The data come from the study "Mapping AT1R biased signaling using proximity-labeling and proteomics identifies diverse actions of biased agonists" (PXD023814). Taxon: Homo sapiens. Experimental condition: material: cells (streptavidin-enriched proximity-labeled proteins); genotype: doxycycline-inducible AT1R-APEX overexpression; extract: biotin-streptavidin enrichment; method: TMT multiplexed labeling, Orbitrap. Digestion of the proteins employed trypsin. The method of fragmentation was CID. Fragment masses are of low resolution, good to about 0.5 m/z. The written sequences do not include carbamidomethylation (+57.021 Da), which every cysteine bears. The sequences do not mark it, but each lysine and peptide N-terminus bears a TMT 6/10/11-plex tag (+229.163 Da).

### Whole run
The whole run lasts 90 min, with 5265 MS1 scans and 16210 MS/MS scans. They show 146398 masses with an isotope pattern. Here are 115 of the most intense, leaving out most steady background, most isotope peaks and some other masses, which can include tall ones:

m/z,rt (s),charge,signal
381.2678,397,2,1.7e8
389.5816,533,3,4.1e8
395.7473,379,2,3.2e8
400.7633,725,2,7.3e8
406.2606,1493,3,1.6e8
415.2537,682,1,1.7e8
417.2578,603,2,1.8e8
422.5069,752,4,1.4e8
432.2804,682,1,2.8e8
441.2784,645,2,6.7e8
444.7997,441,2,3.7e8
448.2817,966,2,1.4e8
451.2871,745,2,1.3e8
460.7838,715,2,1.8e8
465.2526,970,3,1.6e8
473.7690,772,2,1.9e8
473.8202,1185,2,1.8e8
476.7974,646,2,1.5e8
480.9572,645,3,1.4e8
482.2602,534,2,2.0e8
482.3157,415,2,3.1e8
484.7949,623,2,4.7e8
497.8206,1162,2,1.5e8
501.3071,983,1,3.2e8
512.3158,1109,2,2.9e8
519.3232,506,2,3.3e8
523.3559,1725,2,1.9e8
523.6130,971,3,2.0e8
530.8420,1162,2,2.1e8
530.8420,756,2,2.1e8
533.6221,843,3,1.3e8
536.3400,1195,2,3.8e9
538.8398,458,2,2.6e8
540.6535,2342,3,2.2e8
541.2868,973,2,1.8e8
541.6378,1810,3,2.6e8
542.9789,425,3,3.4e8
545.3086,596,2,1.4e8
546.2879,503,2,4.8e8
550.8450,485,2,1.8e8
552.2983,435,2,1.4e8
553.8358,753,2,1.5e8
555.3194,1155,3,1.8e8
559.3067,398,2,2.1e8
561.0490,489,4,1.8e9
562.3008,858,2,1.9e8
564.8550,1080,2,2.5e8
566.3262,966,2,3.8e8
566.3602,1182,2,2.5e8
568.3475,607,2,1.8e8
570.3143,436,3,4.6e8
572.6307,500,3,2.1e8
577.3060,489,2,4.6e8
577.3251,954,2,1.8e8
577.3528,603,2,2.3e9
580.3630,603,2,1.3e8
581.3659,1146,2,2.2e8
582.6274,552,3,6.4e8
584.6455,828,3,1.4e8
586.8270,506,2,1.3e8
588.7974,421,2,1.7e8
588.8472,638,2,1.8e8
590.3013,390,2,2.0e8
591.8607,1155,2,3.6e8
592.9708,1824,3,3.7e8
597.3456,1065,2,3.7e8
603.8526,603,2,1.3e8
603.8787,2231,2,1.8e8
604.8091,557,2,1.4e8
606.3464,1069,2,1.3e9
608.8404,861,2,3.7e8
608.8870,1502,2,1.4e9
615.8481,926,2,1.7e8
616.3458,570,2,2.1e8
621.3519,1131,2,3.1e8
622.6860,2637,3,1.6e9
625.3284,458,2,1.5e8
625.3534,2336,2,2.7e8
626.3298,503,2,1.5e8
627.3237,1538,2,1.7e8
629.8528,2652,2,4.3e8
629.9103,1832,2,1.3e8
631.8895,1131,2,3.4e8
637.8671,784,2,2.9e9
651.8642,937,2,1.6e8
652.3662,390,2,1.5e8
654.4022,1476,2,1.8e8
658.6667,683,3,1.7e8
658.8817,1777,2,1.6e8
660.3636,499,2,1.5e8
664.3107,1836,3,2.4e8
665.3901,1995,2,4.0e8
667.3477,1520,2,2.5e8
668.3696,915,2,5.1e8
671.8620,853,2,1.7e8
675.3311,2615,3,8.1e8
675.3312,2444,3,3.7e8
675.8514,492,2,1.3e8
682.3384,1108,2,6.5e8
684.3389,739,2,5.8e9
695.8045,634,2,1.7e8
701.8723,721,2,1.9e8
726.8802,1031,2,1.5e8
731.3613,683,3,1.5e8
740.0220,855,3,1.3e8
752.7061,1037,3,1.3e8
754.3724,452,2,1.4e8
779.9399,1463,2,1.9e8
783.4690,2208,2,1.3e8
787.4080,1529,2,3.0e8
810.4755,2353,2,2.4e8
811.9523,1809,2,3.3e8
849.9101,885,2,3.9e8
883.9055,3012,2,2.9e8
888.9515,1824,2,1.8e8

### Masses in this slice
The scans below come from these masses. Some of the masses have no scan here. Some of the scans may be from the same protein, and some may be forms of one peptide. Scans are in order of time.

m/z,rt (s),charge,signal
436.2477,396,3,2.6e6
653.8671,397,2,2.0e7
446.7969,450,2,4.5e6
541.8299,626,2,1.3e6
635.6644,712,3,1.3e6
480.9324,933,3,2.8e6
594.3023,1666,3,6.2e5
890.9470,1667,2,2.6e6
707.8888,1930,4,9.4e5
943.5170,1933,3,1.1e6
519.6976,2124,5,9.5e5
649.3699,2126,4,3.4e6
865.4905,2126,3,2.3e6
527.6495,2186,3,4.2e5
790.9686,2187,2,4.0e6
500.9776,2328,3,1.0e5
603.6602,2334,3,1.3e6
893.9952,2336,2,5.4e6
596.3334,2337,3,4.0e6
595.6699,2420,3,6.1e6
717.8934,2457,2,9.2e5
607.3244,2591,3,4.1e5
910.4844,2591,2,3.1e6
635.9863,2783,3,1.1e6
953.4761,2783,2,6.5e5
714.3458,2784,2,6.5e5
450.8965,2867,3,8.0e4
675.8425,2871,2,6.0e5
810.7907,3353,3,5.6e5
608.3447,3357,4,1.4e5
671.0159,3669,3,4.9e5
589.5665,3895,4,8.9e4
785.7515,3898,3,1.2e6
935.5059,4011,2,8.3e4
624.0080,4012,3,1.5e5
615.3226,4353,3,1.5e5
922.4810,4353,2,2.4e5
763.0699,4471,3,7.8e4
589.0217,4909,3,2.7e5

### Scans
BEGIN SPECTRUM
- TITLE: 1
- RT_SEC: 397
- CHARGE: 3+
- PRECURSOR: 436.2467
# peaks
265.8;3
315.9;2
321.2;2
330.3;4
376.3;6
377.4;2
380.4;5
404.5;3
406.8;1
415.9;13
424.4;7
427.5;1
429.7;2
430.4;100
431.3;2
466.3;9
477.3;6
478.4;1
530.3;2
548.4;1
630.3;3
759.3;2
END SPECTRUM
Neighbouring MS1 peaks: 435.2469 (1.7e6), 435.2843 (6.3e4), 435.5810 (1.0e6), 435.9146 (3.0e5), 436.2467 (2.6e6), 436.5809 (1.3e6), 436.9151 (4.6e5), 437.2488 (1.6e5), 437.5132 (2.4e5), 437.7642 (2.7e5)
Call: SSPEEATK
Probability correct: 99%
Peaks accounted for: y4-H2O++ = 330.3; b5++ = 380.4; b6++ = 415.9; prec-H2O+++ = 430.4; b7++ = 466.3; y2 = 477.3; y2 isotope = 478.4; b4 = 630.3; b5 = 759.3

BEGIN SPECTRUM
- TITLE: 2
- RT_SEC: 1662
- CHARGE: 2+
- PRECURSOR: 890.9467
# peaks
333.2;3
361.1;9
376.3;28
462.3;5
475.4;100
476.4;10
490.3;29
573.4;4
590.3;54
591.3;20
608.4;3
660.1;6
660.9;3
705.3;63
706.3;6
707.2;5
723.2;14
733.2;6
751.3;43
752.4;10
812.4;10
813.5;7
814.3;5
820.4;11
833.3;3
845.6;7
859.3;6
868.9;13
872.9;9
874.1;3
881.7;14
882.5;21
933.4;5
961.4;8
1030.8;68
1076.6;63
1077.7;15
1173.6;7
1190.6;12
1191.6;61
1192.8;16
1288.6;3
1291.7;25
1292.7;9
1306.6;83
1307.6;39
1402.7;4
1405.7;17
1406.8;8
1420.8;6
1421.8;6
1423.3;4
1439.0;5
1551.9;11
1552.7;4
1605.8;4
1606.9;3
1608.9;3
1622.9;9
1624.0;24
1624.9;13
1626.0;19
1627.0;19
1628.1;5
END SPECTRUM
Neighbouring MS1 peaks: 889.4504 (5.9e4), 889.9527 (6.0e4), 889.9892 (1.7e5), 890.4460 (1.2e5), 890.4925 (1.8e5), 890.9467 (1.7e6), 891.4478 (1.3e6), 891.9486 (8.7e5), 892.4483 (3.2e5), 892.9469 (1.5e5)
Call: METCPLDDDVK
Probability correct: 99%
Peaks accounted for: a1 = 333.2; b1 = 361.1; y1 = 376.3; a2 = 462.3; y2 = 475.4; y2 isotope = 476.4; b2 = 490.3; y3 = 590.3; y4 = 705.3; y4 isotope = 706.3; b4-H2O = 733.2; b4 = 751.3; b4 isotope = 752.4; y5 = 820.4; b6 = 961.4; y7 = 1030.8; b7 = 1076.6; b7 isotope = 1077.7; y8 = 1190.6; b8 = 1191.6; b8 isotope = 1192.8; b9-H2O = 1288.6; y9 = 1291.7; y9 isotope = 1292.7; b9 = 1306.6; b9 isotope = 1307.6; y10-H2O = 1402.7; b10 = 1405.7; b10 isotope = 1406.8; y10 = 1420.8; y10 isotope = 1421.8

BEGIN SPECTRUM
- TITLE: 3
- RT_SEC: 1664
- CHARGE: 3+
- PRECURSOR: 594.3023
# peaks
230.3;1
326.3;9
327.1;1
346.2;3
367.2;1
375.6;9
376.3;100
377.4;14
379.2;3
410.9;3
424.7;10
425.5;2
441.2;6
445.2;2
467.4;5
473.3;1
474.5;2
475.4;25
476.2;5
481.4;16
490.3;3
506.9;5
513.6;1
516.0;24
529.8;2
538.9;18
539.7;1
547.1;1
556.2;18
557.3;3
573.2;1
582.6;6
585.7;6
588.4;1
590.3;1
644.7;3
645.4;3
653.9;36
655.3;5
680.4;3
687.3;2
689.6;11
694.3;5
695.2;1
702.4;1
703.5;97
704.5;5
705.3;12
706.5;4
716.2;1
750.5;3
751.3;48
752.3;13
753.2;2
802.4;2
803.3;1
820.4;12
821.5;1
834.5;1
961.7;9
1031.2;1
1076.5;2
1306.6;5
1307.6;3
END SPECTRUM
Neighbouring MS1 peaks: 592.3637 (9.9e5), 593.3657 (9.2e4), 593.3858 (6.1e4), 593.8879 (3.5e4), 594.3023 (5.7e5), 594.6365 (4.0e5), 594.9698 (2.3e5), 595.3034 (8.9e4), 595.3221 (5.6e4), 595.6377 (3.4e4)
Same neutral mass as scan 2, in a different charge state and at about the same time. Shared peaks include that scan's b2, b4, b7, b9, y1, y2, y4 and y5.
Call: METCPLDDDVK
Probability correct: 99%
Peaks accounted for: y1 = 376.3; y1 isotope = 377.4; y5++ = 410.9; b5++ = 424.7; y6++ = 467.4; y2 = 475.4; y2 isotope = 476.2; b6++ = 481.4; b2 = 490.3; y7-H2O++ = 506.9; y7++ = 516.0; b7++ = 538.9; b9++ = 653.9; y4-H2O = 687.3; b10-H2O++ = 694.3; b10++ = 703.5; y4 = 705.3; y4 isotope = 706.5; b4 = 751.3; b4 isotope = 752.3; y5-H2O = 802.4; y5-H2O isotope = 803.3; y5 = 820.4; y5 isotope = 821.5; b7 = 1076.5; b9 = 1306.6; b9 isotope = 1307.6

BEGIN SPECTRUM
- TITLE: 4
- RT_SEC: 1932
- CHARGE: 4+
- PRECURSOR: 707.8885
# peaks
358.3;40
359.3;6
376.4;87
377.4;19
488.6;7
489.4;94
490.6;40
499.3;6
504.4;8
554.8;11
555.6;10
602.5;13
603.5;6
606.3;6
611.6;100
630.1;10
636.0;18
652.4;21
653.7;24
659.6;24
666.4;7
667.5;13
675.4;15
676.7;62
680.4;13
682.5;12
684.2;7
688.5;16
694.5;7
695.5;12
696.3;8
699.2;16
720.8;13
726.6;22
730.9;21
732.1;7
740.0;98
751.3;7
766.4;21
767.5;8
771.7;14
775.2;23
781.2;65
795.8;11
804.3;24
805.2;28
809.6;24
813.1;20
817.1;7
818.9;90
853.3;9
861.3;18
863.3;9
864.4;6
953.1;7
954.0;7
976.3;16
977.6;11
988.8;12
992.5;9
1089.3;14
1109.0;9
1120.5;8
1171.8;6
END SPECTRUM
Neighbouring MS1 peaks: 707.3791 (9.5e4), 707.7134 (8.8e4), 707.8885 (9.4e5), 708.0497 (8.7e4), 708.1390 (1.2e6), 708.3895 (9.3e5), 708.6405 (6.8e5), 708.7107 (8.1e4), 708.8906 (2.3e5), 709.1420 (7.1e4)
Call: QPGPVTNGQLQQPTTGAASGGYIK
Probability correct: 99%
Peaks accounted for: b1 = 358.3; y1 = 376.4; y1 isotope = 377.4; y2 = 489.4; b10++ = 611.6; y3 = 652.4; y12++ = 676.7; a5 = 680.4; y5 = 766.4; y5 isotope = 767.5; b6 = 809.6; y6 = 853.3; y15++ = 861.3; b17++ = 953.1; y8-H2O = 977.6; b18++ = 988.8; b21++ = 1089.3

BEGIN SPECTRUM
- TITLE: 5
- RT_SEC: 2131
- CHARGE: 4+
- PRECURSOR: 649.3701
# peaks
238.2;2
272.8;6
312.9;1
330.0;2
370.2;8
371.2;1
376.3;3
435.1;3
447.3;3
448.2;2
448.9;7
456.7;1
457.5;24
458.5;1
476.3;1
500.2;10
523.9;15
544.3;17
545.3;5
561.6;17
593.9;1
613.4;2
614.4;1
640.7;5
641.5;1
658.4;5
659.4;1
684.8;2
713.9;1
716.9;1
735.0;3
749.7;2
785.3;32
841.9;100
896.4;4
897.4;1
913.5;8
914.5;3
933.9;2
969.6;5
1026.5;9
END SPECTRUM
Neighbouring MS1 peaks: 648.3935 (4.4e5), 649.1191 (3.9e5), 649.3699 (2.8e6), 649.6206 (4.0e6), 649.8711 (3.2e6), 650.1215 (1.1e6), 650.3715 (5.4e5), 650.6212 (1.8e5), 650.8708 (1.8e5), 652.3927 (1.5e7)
Call: CKPEPELNAAIPSANPAK
Probability correct: 99%
Peaks accounted for: y3++ = 272.8; y1 = 376.3; y2 = 447.3; y7++ = 457.5; y3 = 544.3; y3 isotope = 545.3; y4 = 658.4; y4 isotope = 659.4; b9++ = 749.7; b10++ = 785.3; b11++ = 841.9; y7-NH3 = 896.4; y7-NH3 isotope = 897.4; y7 = 913.5; y7 isotope = 914.5; y8 = 1026.5

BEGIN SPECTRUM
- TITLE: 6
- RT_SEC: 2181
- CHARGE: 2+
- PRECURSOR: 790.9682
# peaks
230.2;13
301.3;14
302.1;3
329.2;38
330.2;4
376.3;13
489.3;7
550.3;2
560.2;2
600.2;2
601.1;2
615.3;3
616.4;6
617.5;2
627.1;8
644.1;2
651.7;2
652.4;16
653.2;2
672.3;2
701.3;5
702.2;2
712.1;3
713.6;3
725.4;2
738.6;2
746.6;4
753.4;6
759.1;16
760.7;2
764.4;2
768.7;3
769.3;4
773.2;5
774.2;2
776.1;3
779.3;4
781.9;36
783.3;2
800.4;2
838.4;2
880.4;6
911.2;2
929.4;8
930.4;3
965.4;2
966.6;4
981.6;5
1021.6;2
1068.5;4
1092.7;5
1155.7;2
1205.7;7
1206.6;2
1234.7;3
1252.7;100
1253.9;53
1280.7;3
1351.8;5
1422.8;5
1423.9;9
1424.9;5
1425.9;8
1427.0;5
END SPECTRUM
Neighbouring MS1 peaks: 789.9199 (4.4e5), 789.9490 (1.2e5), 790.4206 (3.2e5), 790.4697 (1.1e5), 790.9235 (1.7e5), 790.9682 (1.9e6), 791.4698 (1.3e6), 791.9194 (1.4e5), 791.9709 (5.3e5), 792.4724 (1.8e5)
Call: VPSSTVEYLK
Probability correct: 99%
Peaks accounted for: a1 = 301.3; b1 = 329.2; y1 = 376.3; y2 = 489.3; y9++ = 627.1; y3 = 652.4; y3 isotope = 653.2; b5 = 701.3; b5 isotope = 702.2; y4-NH3 = 764.4; prec-H2O++ = 781.9; y5 = 880.4; b7 = 929.4; b7 isotope = 930.4; y6 = 981.6; y7 = 1068.5; b8 = 1092.7; y8 = 1155.7; b9 = 1205.7; b9 isotope = 1206.6; y9-H2O = 1234.7; y9 = 1252.7; y9 isotope = 1253.9

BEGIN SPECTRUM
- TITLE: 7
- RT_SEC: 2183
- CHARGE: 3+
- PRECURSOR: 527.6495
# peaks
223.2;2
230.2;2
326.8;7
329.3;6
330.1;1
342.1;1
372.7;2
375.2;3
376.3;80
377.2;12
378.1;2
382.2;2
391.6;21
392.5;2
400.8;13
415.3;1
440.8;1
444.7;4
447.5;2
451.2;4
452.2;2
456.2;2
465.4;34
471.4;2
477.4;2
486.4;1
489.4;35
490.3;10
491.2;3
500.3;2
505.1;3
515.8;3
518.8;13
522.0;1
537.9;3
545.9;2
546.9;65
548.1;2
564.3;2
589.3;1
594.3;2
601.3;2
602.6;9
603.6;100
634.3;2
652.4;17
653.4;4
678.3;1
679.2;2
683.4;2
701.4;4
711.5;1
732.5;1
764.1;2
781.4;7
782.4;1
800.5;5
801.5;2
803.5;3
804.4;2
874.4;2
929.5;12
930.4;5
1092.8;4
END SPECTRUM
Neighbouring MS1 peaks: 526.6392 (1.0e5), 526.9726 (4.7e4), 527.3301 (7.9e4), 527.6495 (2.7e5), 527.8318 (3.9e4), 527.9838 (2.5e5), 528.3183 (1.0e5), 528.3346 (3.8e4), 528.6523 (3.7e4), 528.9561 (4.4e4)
Same neutral mass as scan 6, in a different charge state and at about the same time. The peaks in common include scan 6's b1, b5, b7, y1, y2 and y3.
Call: VPSSTVEYLK
Probability correct: 99%
Peaks accounted for: y3++ = 326.8; b1 = 329.3; y1 = 376.3; y1 isotope = 377.2; b6-H2O++ or y4++ = 391.6; b6++ = 400.8; b7++ = 465.4; y2 = 489.4; y2 isotope = 490.3; b8-H2O++ = 537.9; b8++ = 546.9; b9++ = 603.6; y3 = 652.4; y3 isotope = 653.4; b5-H2O = 683.4; b5 = 701.4; y4 = 781.4; y4 isotope = 782.4; b6 = 800.5; b6 isotope = 801.5; b7 = 929.5; b7 isotope = 930.4

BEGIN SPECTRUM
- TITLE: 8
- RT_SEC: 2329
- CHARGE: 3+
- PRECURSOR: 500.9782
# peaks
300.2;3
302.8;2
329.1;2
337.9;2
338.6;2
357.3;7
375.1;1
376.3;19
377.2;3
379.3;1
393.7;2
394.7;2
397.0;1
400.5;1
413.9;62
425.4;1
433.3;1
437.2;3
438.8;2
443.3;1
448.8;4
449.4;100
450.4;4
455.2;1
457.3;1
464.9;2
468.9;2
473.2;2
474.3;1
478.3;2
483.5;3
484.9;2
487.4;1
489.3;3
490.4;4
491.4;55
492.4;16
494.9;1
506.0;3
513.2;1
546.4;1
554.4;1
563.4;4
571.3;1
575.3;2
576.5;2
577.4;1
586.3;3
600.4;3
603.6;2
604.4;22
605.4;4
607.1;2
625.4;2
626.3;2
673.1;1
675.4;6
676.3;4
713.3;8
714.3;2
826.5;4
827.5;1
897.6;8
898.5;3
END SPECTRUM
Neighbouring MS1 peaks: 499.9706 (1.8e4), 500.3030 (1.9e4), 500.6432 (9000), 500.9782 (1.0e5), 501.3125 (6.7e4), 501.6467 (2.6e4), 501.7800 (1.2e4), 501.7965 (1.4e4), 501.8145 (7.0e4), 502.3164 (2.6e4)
Call: NGQALLALDK
Probability correct: 99%
Peaks accounted for: b5++ = 357.3; y1 = 376.3; y1 isotope = 377.2; b6++ = 413.9; b7++ = 449.4; y2-H2O = 473.2; y2 = 491.4; y2 isotope = 492.4; b9++ = 563.4; y3-H2O = 586.3; b4 = 600.4; y3 = 604.4; y3 isotope = 605.4; y4 = 675.4; b5 = 713.3; b5 isotope = 714.3; b6 = 826.5; b6 isotope = 827.5; b7 = 897.6; b7 isotope = 898.5

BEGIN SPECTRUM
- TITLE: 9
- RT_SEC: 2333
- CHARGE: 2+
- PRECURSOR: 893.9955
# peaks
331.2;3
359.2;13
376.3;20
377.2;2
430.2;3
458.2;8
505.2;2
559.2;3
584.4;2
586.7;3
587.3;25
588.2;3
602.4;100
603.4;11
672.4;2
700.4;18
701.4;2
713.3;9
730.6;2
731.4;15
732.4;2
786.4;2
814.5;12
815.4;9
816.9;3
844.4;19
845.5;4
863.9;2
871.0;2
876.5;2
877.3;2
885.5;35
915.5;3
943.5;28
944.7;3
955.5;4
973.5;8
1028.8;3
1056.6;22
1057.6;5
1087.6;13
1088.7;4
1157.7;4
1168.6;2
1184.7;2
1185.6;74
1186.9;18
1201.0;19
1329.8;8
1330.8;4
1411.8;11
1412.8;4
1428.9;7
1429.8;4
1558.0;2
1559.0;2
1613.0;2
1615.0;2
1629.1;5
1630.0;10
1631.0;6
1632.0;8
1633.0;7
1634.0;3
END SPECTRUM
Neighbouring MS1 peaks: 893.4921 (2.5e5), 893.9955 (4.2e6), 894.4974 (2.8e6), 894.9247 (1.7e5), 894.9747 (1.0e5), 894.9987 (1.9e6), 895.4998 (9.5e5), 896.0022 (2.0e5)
Call: EVELNELEPEK
Probability correct: 99%
Peaks accounted for: a1 = 331.2; b1 = 359.2; y1 = 376.3; y1 isotope = 377.2; a2 = 430.2; b2 = 458.2; a3 = 559.2; b3 = 587.3; b3 isotope = 588.2; y3 = 602.4; y3 isotope = 603.4; b4 = 700.4; b4 isotope = 701.4; y4-H2O = 713.3; y4 = 731.4; y4 isotope = 732.4; b5 = 814.5; y5 = 844.4; y5 isotope = 845.5; prec-H2O++ = 885.5; a6 = 915.5; b6 = 943.5; b6 isotope = 944.7; y6-H2O = 955.5; y6 = 973.5; b7 = 1056.6; b7 isotope = 1057.6; y7 = 1087.6; y7 isotope = 1088.7; a8 = 1157.7; b8-NH3 = 1168.6; b8 = 1185.6; y9 = 1329.8; y9 isotope = 1330.8; b10 or y10-NH3 = 1411.8

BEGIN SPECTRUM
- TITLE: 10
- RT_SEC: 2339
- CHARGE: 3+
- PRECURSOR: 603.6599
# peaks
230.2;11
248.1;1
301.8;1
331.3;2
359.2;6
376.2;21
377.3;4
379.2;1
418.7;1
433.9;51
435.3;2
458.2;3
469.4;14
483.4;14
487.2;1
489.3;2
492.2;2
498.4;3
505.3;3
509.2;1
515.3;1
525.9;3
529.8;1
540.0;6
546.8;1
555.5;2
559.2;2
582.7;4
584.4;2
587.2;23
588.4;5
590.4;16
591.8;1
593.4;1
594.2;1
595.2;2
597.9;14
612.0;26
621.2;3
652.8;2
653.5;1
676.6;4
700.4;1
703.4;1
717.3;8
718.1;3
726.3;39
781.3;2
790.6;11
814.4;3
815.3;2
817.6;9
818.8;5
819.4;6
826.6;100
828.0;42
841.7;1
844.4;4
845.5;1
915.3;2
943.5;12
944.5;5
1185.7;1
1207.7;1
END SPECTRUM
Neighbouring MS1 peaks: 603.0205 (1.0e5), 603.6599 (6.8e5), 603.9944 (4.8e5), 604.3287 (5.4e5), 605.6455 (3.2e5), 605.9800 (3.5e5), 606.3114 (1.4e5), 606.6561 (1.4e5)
Call: not identified

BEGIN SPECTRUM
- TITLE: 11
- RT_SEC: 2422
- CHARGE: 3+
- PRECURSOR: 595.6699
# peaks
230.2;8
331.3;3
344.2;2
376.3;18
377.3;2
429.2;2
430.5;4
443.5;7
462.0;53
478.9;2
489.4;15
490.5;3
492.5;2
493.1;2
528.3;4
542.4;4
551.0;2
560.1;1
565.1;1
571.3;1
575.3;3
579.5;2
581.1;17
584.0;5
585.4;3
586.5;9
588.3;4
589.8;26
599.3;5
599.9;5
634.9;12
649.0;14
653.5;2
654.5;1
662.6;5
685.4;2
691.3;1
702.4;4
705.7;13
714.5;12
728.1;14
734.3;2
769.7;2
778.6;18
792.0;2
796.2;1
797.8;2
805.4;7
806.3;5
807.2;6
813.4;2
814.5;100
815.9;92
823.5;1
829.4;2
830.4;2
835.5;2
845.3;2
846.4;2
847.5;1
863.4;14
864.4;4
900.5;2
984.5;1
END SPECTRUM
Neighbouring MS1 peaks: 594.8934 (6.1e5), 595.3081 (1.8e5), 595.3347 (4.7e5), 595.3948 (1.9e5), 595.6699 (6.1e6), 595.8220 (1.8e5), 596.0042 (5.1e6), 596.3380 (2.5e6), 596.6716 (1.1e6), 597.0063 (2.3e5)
Call: TMQGSEVVNVLK plus a sodium ion in place of a proton (+21.982 Da), site not determined
Probability correct: 90%
Peaks accounted for: b1 = 331.3; y1 = 376.3; y1 isotope = 377.3; b2 = 462.0; y2 = 489.4; y2 isotope = 490.5; b8++ = 542.4; y3 = 588.3; b9++ = 599.3; b10++ = 649.0; y10++ = 662.6; y4 = 702.4; b11++ = 705.7; y11++ = 728.1

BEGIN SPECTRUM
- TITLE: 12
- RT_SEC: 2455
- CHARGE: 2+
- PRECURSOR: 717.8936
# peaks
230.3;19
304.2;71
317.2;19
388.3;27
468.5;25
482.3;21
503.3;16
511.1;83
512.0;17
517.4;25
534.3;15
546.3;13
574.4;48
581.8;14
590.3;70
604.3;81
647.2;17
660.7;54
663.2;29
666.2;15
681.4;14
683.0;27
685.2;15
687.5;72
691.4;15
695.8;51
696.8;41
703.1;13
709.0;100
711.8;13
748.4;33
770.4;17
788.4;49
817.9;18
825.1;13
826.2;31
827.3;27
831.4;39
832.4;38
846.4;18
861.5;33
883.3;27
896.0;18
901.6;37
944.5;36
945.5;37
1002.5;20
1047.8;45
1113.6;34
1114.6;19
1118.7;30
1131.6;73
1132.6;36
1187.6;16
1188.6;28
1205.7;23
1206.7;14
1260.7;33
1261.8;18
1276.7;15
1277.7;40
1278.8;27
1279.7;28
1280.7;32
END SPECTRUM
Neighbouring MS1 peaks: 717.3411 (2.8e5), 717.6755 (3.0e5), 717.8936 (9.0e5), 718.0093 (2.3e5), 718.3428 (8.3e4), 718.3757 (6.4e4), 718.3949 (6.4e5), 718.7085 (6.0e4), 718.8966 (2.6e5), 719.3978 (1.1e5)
Call: SAWLTLTEER
Probability correct: 99%
Peaks accounted for: y2 = 304.2; b1 = 317.2; b2 = 388.3; y4 = 534.3; a3 = 546.3; b3 = 574.4; b4 = 687.5; prec-H2O++ = 709.0; y6 = 748.4; b5-H2O = 770.4; b5 = 788.4; y7 = 861.5; b6 = 901.6; b7 = 1002.5; b8-H2O = 1113.6; b8-H2O isotope = 1114.6; y9 = 1118.7; b8 = 1131.6; b8 isotope = 1132.6; b9 = 1260.7; b9 isotope = 1261.8

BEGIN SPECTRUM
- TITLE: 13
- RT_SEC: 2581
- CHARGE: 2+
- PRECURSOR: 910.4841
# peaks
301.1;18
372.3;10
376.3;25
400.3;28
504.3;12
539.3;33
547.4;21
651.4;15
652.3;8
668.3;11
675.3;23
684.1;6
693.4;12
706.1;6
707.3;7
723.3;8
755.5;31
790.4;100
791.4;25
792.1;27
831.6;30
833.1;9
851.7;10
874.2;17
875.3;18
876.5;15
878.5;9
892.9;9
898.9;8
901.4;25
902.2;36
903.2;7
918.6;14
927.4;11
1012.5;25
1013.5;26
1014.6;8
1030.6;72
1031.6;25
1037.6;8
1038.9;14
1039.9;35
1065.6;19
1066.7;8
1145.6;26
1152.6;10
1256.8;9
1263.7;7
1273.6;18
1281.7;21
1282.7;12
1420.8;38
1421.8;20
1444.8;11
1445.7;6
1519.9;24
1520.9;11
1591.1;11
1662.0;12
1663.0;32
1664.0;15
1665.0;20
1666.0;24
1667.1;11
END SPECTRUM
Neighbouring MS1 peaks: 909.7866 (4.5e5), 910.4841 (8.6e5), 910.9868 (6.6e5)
Call: AVFQDQFSEYK
Probability correct: 99%
Peaks accounted for: b1 = 301.1; a2 = 372.3; y1 = 376.3; b2 = 400.3; y2 = 539.3; b3 = 547.4; y3-NH3 = 651.4; y3-NH3 isotope = 652.3; y3 = 668.3; b4 = 675.3; y4 = 755.5; b5 = 790.4; b5 isotope = 791.4; b6 = 918.6; y6-H2O = 1012.5; y6-NH3 = 1013.5; y6-NH3 isotope = 1014.6; y6 = 1030.6; y6 isotope = 1031.6; a7 = 1037.6; b7 = 1065.6; b7 isotope = 1066.7; y7 = 1145.6; b8 = 1152.6; b9-H2O = 1263.7; y8 = 1273.6; b9 = 1281.7; b9 isotope = 1282.7; y9 = 1420.8; y9 isotope = 1421.8; b10 = 1444.8; b10 isotope = 1445.7

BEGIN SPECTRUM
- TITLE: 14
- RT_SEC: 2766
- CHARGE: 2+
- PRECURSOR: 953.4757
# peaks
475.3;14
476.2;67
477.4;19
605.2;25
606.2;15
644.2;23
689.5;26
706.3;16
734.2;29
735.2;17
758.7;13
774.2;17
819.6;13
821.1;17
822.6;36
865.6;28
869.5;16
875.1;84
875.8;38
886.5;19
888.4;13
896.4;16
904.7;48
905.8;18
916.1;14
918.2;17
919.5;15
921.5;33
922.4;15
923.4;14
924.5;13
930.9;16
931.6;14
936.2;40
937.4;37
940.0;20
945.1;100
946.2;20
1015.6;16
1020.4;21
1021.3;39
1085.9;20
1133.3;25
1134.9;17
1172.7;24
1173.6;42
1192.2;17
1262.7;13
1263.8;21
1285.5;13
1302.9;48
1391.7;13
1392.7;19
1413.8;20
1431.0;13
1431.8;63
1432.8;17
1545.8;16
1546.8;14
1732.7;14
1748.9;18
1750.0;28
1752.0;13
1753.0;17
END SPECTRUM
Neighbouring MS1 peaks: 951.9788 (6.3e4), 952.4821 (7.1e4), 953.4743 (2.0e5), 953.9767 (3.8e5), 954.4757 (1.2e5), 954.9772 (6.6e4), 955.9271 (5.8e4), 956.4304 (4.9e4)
Call: MDEESAQIEEVLQR
Probability correct: 99%
Peaks accounted for: b2 = 476.2; b2 isotope = 477.4; b3 = 605.2; y5 = 644.2; a4 = 706.3; b4 = 734.2; b4 isotope = 735.2; b5 = 821.1; y7 = 886.5; b7 = 1020.4; b8 = 1133.3; y10 = 1172.7

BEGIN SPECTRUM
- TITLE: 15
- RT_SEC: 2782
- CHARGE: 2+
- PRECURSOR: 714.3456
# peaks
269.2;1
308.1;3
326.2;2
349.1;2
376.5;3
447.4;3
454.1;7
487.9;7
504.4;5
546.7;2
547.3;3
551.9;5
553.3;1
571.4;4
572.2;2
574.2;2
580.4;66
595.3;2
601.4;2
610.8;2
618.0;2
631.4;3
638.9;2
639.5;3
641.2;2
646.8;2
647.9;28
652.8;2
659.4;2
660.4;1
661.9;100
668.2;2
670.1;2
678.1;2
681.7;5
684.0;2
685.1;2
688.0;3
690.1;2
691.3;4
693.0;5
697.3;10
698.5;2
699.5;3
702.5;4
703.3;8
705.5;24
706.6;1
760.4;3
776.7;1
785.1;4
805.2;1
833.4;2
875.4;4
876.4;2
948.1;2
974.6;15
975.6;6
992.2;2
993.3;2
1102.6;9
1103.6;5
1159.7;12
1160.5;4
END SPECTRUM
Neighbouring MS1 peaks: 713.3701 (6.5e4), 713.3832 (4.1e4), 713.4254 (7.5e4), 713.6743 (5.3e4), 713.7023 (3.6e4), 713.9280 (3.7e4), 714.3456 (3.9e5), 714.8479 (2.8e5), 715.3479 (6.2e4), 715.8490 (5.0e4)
Call: VMNWDVQGYS
Probability correct: 99%
Peaks accounted for: y3-H2O = 308.1; y4 = 454.1; y6 = 668.2; prec-H2O++ = 705.5; b4 = 760.4; b5 = 875.4; b5 isotope = 876.4; b6 = 974.6; b6 isotope = 975.6; b7 = 1102.6; b7 isotope = 1103.6; b8 = 1159.7; b8 isotope = 1160.5

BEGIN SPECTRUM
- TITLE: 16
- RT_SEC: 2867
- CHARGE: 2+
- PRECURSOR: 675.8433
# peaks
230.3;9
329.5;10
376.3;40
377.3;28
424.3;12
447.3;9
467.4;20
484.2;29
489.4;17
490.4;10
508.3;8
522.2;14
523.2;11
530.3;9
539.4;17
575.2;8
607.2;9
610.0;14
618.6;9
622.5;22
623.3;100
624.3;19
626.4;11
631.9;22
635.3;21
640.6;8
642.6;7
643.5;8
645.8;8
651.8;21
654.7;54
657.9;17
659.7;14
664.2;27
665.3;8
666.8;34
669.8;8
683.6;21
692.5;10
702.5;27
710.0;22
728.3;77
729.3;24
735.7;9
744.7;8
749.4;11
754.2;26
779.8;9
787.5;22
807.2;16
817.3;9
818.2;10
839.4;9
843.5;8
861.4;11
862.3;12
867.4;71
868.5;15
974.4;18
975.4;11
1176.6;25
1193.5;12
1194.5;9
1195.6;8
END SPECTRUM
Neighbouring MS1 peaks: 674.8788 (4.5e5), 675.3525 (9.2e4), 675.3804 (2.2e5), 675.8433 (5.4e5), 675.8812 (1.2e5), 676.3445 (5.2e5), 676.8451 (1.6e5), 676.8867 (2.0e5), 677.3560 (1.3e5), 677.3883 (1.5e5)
Call: FMDMLPPDR
Probability correct: 99%
Peaks accounted for: b1 = 377.3; y4 = 484.2; b2 = 508.3; b3 = 623.3; b3 isotope = 624.3; prec-H2O++ = 666.8; y6 = 728.3; y6 isotope = 729.3; b4 = 754.2; y7 = 843.5; b5 = 867.4; b5 isotope = 868.5; y8 = 974.4; y8 isotope = 975.4; b8 = 1176.6

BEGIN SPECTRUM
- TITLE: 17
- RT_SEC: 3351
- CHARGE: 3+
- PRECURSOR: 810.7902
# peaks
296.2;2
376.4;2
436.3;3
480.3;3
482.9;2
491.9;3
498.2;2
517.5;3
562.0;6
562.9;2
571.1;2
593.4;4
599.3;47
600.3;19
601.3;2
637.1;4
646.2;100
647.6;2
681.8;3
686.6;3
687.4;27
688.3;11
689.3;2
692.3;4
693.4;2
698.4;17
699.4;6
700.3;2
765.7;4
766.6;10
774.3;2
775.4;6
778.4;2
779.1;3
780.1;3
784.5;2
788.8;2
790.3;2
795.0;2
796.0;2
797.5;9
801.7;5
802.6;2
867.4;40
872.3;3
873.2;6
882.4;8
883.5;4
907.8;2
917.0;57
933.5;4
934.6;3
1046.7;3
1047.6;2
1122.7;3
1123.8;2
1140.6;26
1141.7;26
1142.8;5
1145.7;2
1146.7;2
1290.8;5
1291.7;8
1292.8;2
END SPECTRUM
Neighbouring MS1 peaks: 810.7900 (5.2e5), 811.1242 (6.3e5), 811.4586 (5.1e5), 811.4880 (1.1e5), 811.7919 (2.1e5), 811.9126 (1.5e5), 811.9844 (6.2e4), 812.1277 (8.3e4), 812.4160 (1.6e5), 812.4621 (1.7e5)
Call: SGALEPPTSAPPTLALVPGGAAAR
Probability correct: 90%
Peaks accounted for: y7 = 599.3; y7 isotope = 600.3; y14++ = 646.2; b5 = 687.4; b5 isotope = 688.3; y8 = 698.4; y8 isotope = 699.4; b16++ = 867.4; y10 = 882.4; y10 isotope = 883.5; b17++ = 917.0; b10 = 1140.6; y14 = 1290.8

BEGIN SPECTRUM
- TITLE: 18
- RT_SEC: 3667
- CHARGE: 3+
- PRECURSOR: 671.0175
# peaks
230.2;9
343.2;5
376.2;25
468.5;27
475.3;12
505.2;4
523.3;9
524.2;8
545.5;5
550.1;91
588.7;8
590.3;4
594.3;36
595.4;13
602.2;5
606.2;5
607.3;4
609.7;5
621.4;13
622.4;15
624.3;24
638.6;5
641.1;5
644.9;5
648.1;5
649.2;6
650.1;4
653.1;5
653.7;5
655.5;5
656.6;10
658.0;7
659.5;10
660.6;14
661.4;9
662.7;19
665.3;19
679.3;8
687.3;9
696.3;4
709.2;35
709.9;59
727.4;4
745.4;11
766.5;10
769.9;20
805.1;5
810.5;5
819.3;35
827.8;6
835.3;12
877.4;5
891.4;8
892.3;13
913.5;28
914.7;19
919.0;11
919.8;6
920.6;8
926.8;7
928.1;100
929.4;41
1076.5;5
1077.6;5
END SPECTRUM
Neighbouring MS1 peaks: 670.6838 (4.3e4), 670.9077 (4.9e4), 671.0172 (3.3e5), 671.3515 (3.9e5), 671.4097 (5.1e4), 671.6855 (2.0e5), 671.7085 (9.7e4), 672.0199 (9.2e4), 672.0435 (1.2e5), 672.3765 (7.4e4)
Call: no confident match

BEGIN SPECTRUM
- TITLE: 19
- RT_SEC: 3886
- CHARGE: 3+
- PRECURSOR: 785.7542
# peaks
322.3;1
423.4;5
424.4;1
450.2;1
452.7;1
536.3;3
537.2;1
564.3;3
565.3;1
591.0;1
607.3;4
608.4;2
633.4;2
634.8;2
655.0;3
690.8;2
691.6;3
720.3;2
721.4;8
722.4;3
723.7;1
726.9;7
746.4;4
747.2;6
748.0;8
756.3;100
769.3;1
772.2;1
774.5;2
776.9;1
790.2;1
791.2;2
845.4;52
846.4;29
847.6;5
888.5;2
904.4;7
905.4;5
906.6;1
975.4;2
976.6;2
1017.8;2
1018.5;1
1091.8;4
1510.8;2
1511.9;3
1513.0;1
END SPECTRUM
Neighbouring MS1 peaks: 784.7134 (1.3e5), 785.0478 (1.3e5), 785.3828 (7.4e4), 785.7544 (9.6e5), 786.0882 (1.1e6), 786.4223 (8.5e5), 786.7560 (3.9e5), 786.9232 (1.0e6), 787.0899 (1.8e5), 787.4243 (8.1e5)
Call: AMSNLVPPVELANPENQFR
Probability correct: 90%
Peaks accounted for: y3 = 450.2; y4 = 564.3; y4 isotope = 565.3; b4 = 633.4; b11++ = 690.8; b12++ = 726.9; b5 = 746.4; y13++ = 756.3; b6 = 845.4; b6 isotope = 846.4; y7 = 904.4; y7 isotope = 905.4; y8 = 975.4; y8 isotope = 976.6; b17++ = 1017.8; y13 = 1510.8

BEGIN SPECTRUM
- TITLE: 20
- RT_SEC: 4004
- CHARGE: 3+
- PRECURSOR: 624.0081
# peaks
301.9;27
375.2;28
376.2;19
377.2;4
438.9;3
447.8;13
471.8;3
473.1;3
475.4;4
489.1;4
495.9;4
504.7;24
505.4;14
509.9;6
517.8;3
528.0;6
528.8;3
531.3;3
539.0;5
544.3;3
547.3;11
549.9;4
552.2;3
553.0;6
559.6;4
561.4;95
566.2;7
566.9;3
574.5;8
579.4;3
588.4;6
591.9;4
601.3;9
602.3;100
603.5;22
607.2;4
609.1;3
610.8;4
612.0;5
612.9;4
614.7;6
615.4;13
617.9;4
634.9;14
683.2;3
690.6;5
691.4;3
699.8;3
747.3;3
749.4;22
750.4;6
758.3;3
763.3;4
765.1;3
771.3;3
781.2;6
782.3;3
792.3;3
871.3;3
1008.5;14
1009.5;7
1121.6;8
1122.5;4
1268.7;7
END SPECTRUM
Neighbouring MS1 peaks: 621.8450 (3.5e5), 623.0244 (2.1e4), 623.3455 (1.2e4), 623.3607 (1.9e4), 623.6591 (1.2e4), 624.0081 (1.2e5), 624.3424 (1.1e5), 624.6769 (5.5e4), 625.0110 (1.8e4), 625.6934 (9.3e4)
Call: DSDSFLNIFPEK
Probability correct: 99%
Peaks accounted for: y3++ = 301.9; y4++ = 375.2; b6++ = 447.8; b7++ = 504.7; y2 = 505.4; b3 = 547.3; b8++ = 561.4; y3 = 602.3; y3 isotope = 603.5; b9++ = 634.9; y4 = 749.4; y4 isotope = 750.4; b5 = 781.2; b5 isotope = 782.3; b7 = 1008.5; b7 isotope = 1009.5; b8 = 1121.6; b8 isotope = 1122.5; b9 = 1268.7

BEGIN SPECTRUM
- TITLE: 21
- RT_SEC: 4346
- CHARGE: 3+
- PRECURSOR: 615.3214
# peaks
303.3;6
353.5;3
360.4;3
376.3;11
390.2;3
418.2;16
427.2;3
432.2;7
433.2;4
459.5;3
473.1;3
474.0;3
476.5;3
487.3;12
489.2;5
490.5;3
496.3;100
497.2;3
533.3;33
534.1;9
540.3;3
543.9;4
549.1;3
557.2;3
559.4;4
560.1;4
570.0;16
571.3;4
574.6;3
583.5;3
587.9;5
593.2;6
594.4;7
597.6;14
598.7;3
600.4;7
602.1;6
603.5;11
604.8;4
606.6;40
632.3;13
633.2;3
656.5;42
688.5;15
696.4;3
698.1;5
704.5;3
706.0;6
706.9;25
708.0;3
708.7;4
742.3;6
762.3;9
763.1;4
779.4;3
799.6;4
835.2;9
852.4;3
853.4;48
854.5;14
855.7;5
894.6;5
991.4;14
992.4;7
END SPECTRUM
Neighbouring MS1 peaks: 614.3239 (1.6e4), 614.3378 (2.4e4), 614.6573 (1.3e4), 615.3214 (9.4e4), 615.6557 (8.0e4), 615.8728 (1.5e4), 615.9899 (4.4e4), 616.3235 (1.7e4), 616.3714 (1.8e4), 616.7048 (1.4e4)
Call: VEFTFPDFVTEGAR
Probability correct: 99%
Peaks accounted for: y7++ = 390.2; y4 = 432.2; y9-H2O++ = 487.3; y9++ = 496.3; y5 or b7++ = 533.3; y10++ = 570.0; b8++ = 606.6; y6 = 632.3; y6 isotope = 633.2; b9++ = 656.5; b10++ = 706.9; b11-H2O++ or y7-NH3 = 762.3; y7 = 779.4; b13++ = 835.2; b5 = 853.4; b5 isotope = 854.5; y9 = 991.4; y9 isotope = 992.4

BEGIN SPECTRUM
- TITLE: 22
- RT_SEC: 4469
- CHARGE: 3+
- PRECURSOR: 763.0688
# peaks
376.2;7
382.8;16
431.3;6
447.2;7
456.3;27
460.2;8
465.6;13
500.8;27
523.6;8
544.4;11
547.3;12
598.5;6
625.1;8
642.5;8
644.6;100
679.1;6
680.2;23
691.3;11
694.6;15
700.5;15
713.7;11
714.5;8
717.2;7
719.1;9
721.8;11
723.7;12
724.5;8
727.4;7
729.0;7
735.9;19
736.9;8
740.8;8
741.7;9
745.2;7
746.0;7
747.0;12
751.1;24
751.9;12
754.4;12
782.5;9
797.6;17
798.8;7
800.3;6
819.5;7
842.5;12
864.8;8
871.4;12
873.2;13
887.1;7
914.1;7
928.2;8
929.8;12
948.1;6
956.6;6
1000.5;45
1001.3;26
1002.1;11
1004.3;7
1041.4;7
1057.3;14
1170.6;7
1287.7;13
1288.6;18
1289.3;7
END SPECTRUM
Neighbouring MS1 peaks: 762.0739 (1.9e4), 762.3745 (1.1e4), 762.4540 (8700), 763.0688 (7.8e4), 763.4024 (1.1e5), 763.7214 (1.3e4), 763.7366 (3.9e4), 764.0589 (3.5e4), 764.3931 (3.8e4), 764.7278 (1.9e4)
Call: LLAATTEAPGEYFFSDGIR
Probability correct: 99%
Peaks accounted for: b2 = 456.3; y4 = 460.2; y5 = 547.3; b4 = 598.5; b11++ = 642.5; y11++ = 644.6; y12++ = 680.2; y6 = 694.6; b6-H2O = 782.5; b13++ = 797.6; b14++ = 871.4; b17++ or b8 = 1000.5; b18++ = 1057.3; y11 = 1287.7

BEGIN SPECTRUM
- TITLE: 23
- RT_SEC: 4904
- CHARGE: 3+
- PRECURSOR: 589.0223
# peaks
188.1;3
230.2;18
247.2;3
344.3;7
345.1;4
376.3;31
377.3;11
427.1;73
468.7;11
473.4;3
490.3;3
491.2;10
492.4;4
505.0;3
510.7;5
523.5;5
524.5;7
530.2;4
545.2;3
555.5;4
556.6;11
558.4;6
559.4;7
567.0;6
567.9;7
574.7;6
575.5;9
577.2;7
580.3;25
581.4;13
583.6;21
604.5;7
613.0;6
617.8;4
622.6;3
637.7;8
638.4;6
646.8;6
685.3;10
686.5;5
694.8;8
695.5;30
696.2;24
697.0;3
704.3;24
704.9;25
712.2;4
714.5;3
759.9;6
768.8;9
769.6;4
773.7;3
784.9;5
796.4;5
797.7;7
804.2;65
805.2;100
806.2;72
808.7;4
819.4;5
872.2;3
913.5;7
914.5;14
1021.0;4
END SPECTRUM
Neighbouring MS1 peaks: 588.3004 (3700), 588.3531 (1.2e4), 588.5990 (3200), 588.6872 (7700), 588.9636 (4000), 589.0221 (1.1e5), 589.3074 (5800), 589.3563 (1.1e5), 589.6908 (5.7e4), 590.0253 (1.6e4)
Call: none found

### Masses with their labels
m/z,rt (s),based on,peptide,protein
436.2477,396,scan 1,SSPEEATK,PABPC1 (or a close relative)
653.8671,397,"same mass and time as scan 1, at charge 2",SSPEEATK,PABPC1 (or a close relative)
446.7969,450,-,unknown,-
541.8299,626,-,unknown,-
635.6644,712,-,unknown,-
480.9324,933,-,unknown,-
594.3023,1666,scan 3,METCPLDDDVK,UTRN
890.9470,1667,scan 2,METCPLDDDVK,UTRN
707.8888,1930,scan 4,QPGPVTNGQLQQPTTGAASGGYIK,SNAP23
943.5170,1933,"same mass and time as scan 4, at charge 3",QPGPVTNGQLQQPTTGAASGGYIK,SNAP23
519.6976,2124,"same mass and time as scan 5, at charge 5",CKPEPELNAAIPSANPAK,PDCD6IP
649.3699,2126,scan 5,CKPEPELNAAIPSANPAK,PDCD6IP
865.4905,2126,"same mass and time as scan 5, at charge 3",CKPEPELNAAIPSANPAK,PDCD6IP
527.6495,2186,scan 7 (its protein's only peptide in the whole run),VPSSTVEYLK,AAMDC (rests on one peptide)
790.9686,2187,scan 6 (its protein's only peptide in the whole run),VPSSTVEYLK,AAMDC (rests on one peptide)
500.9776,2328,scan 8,NGQALLALDK,ABLIM1
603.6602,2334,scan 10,unknown,-
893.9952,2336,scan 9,EVELNELEPEK,SLC3A2
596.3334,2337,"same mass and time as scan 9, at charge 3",EVELNELEPEK,SLC3A2
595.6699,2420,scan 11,TMQGSEVVNVLK + a sodium ion in place of a proton (+21.982 Da) (site open),PDCD6IP
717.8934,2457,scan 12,SAWLTLTEER,UTRN
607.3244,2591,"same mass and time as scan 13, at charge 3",AVFQDQFSEYK,MARVELD2
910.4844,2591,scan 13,AVFQDQFSEYK,MARVELD2
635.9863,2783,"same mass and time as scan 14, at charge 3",MDEESAQIEEVLQR,UTRN
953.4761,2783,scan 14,MDEESAQIEEVLQR,UTRN
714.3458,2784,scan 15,VMNWDVQGYS,MARVELD2
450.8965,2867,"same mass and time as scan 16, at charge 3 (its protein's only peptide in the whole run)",FMDMLPPDR,PTPRK (rests on one peptide)
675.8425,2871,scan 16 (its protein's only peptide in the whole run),FMDMLPPDR,PTPRK (rests on one peptide)
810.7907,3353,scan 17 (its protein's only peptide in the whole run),SGALEPPTSAPPTLALVPGGAAAR,LRFN1 (rests on one peptide)
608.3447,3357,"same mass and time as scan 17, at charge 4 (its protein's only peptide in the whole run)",SGALEPPTSAPPTLALVPGGAAAR,LRFN1 (rests on one peptide)
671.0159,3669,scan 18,unknown,-
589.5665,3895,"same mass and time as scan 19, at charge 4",AMSNLVPPVELANPENQFR,GNAS
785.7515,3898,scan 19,AMSNLVPPVELANPENQFR,GNAS
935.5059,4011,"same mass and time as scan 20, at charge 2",DSDSFLNIFPEK,MACF1
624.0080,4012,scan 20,DSDSFLNIFPEK,MACF1
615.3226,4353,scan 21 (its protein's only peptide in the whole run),VEFTFPDFVTEGAR,AURKA (rests on one peptide)
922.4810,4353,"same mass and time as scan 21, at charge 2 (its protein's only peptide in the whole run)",VEFTFPDFVTEGAR,AURKA (rests on one peptide)
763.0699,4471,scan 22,LLAATTEAPGEYFFSDGIR,IMPDH2
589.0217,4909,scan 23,unknown,-

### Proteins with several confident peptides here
- Scans 2, 3, 12 and 14: 3 peptides of Utrophin (UTRN, P46939). These scans cover residues 431-440, 444-454 and 1802-1815 of its 3433 residues.
- Scans 5 and 11: 2 peptides of Programmed cell death 6-interacting protein (PDCD6IP, Q8WUM4). These scans cover residues 524-553 of its 868 residues.
- Scans 13 and 15: 2 peptides of MARVEL domain-containing protein 2 (MARVELD2, Q8N4S9). These scans cover residues 460-470 and 549-558 of its 558 residues.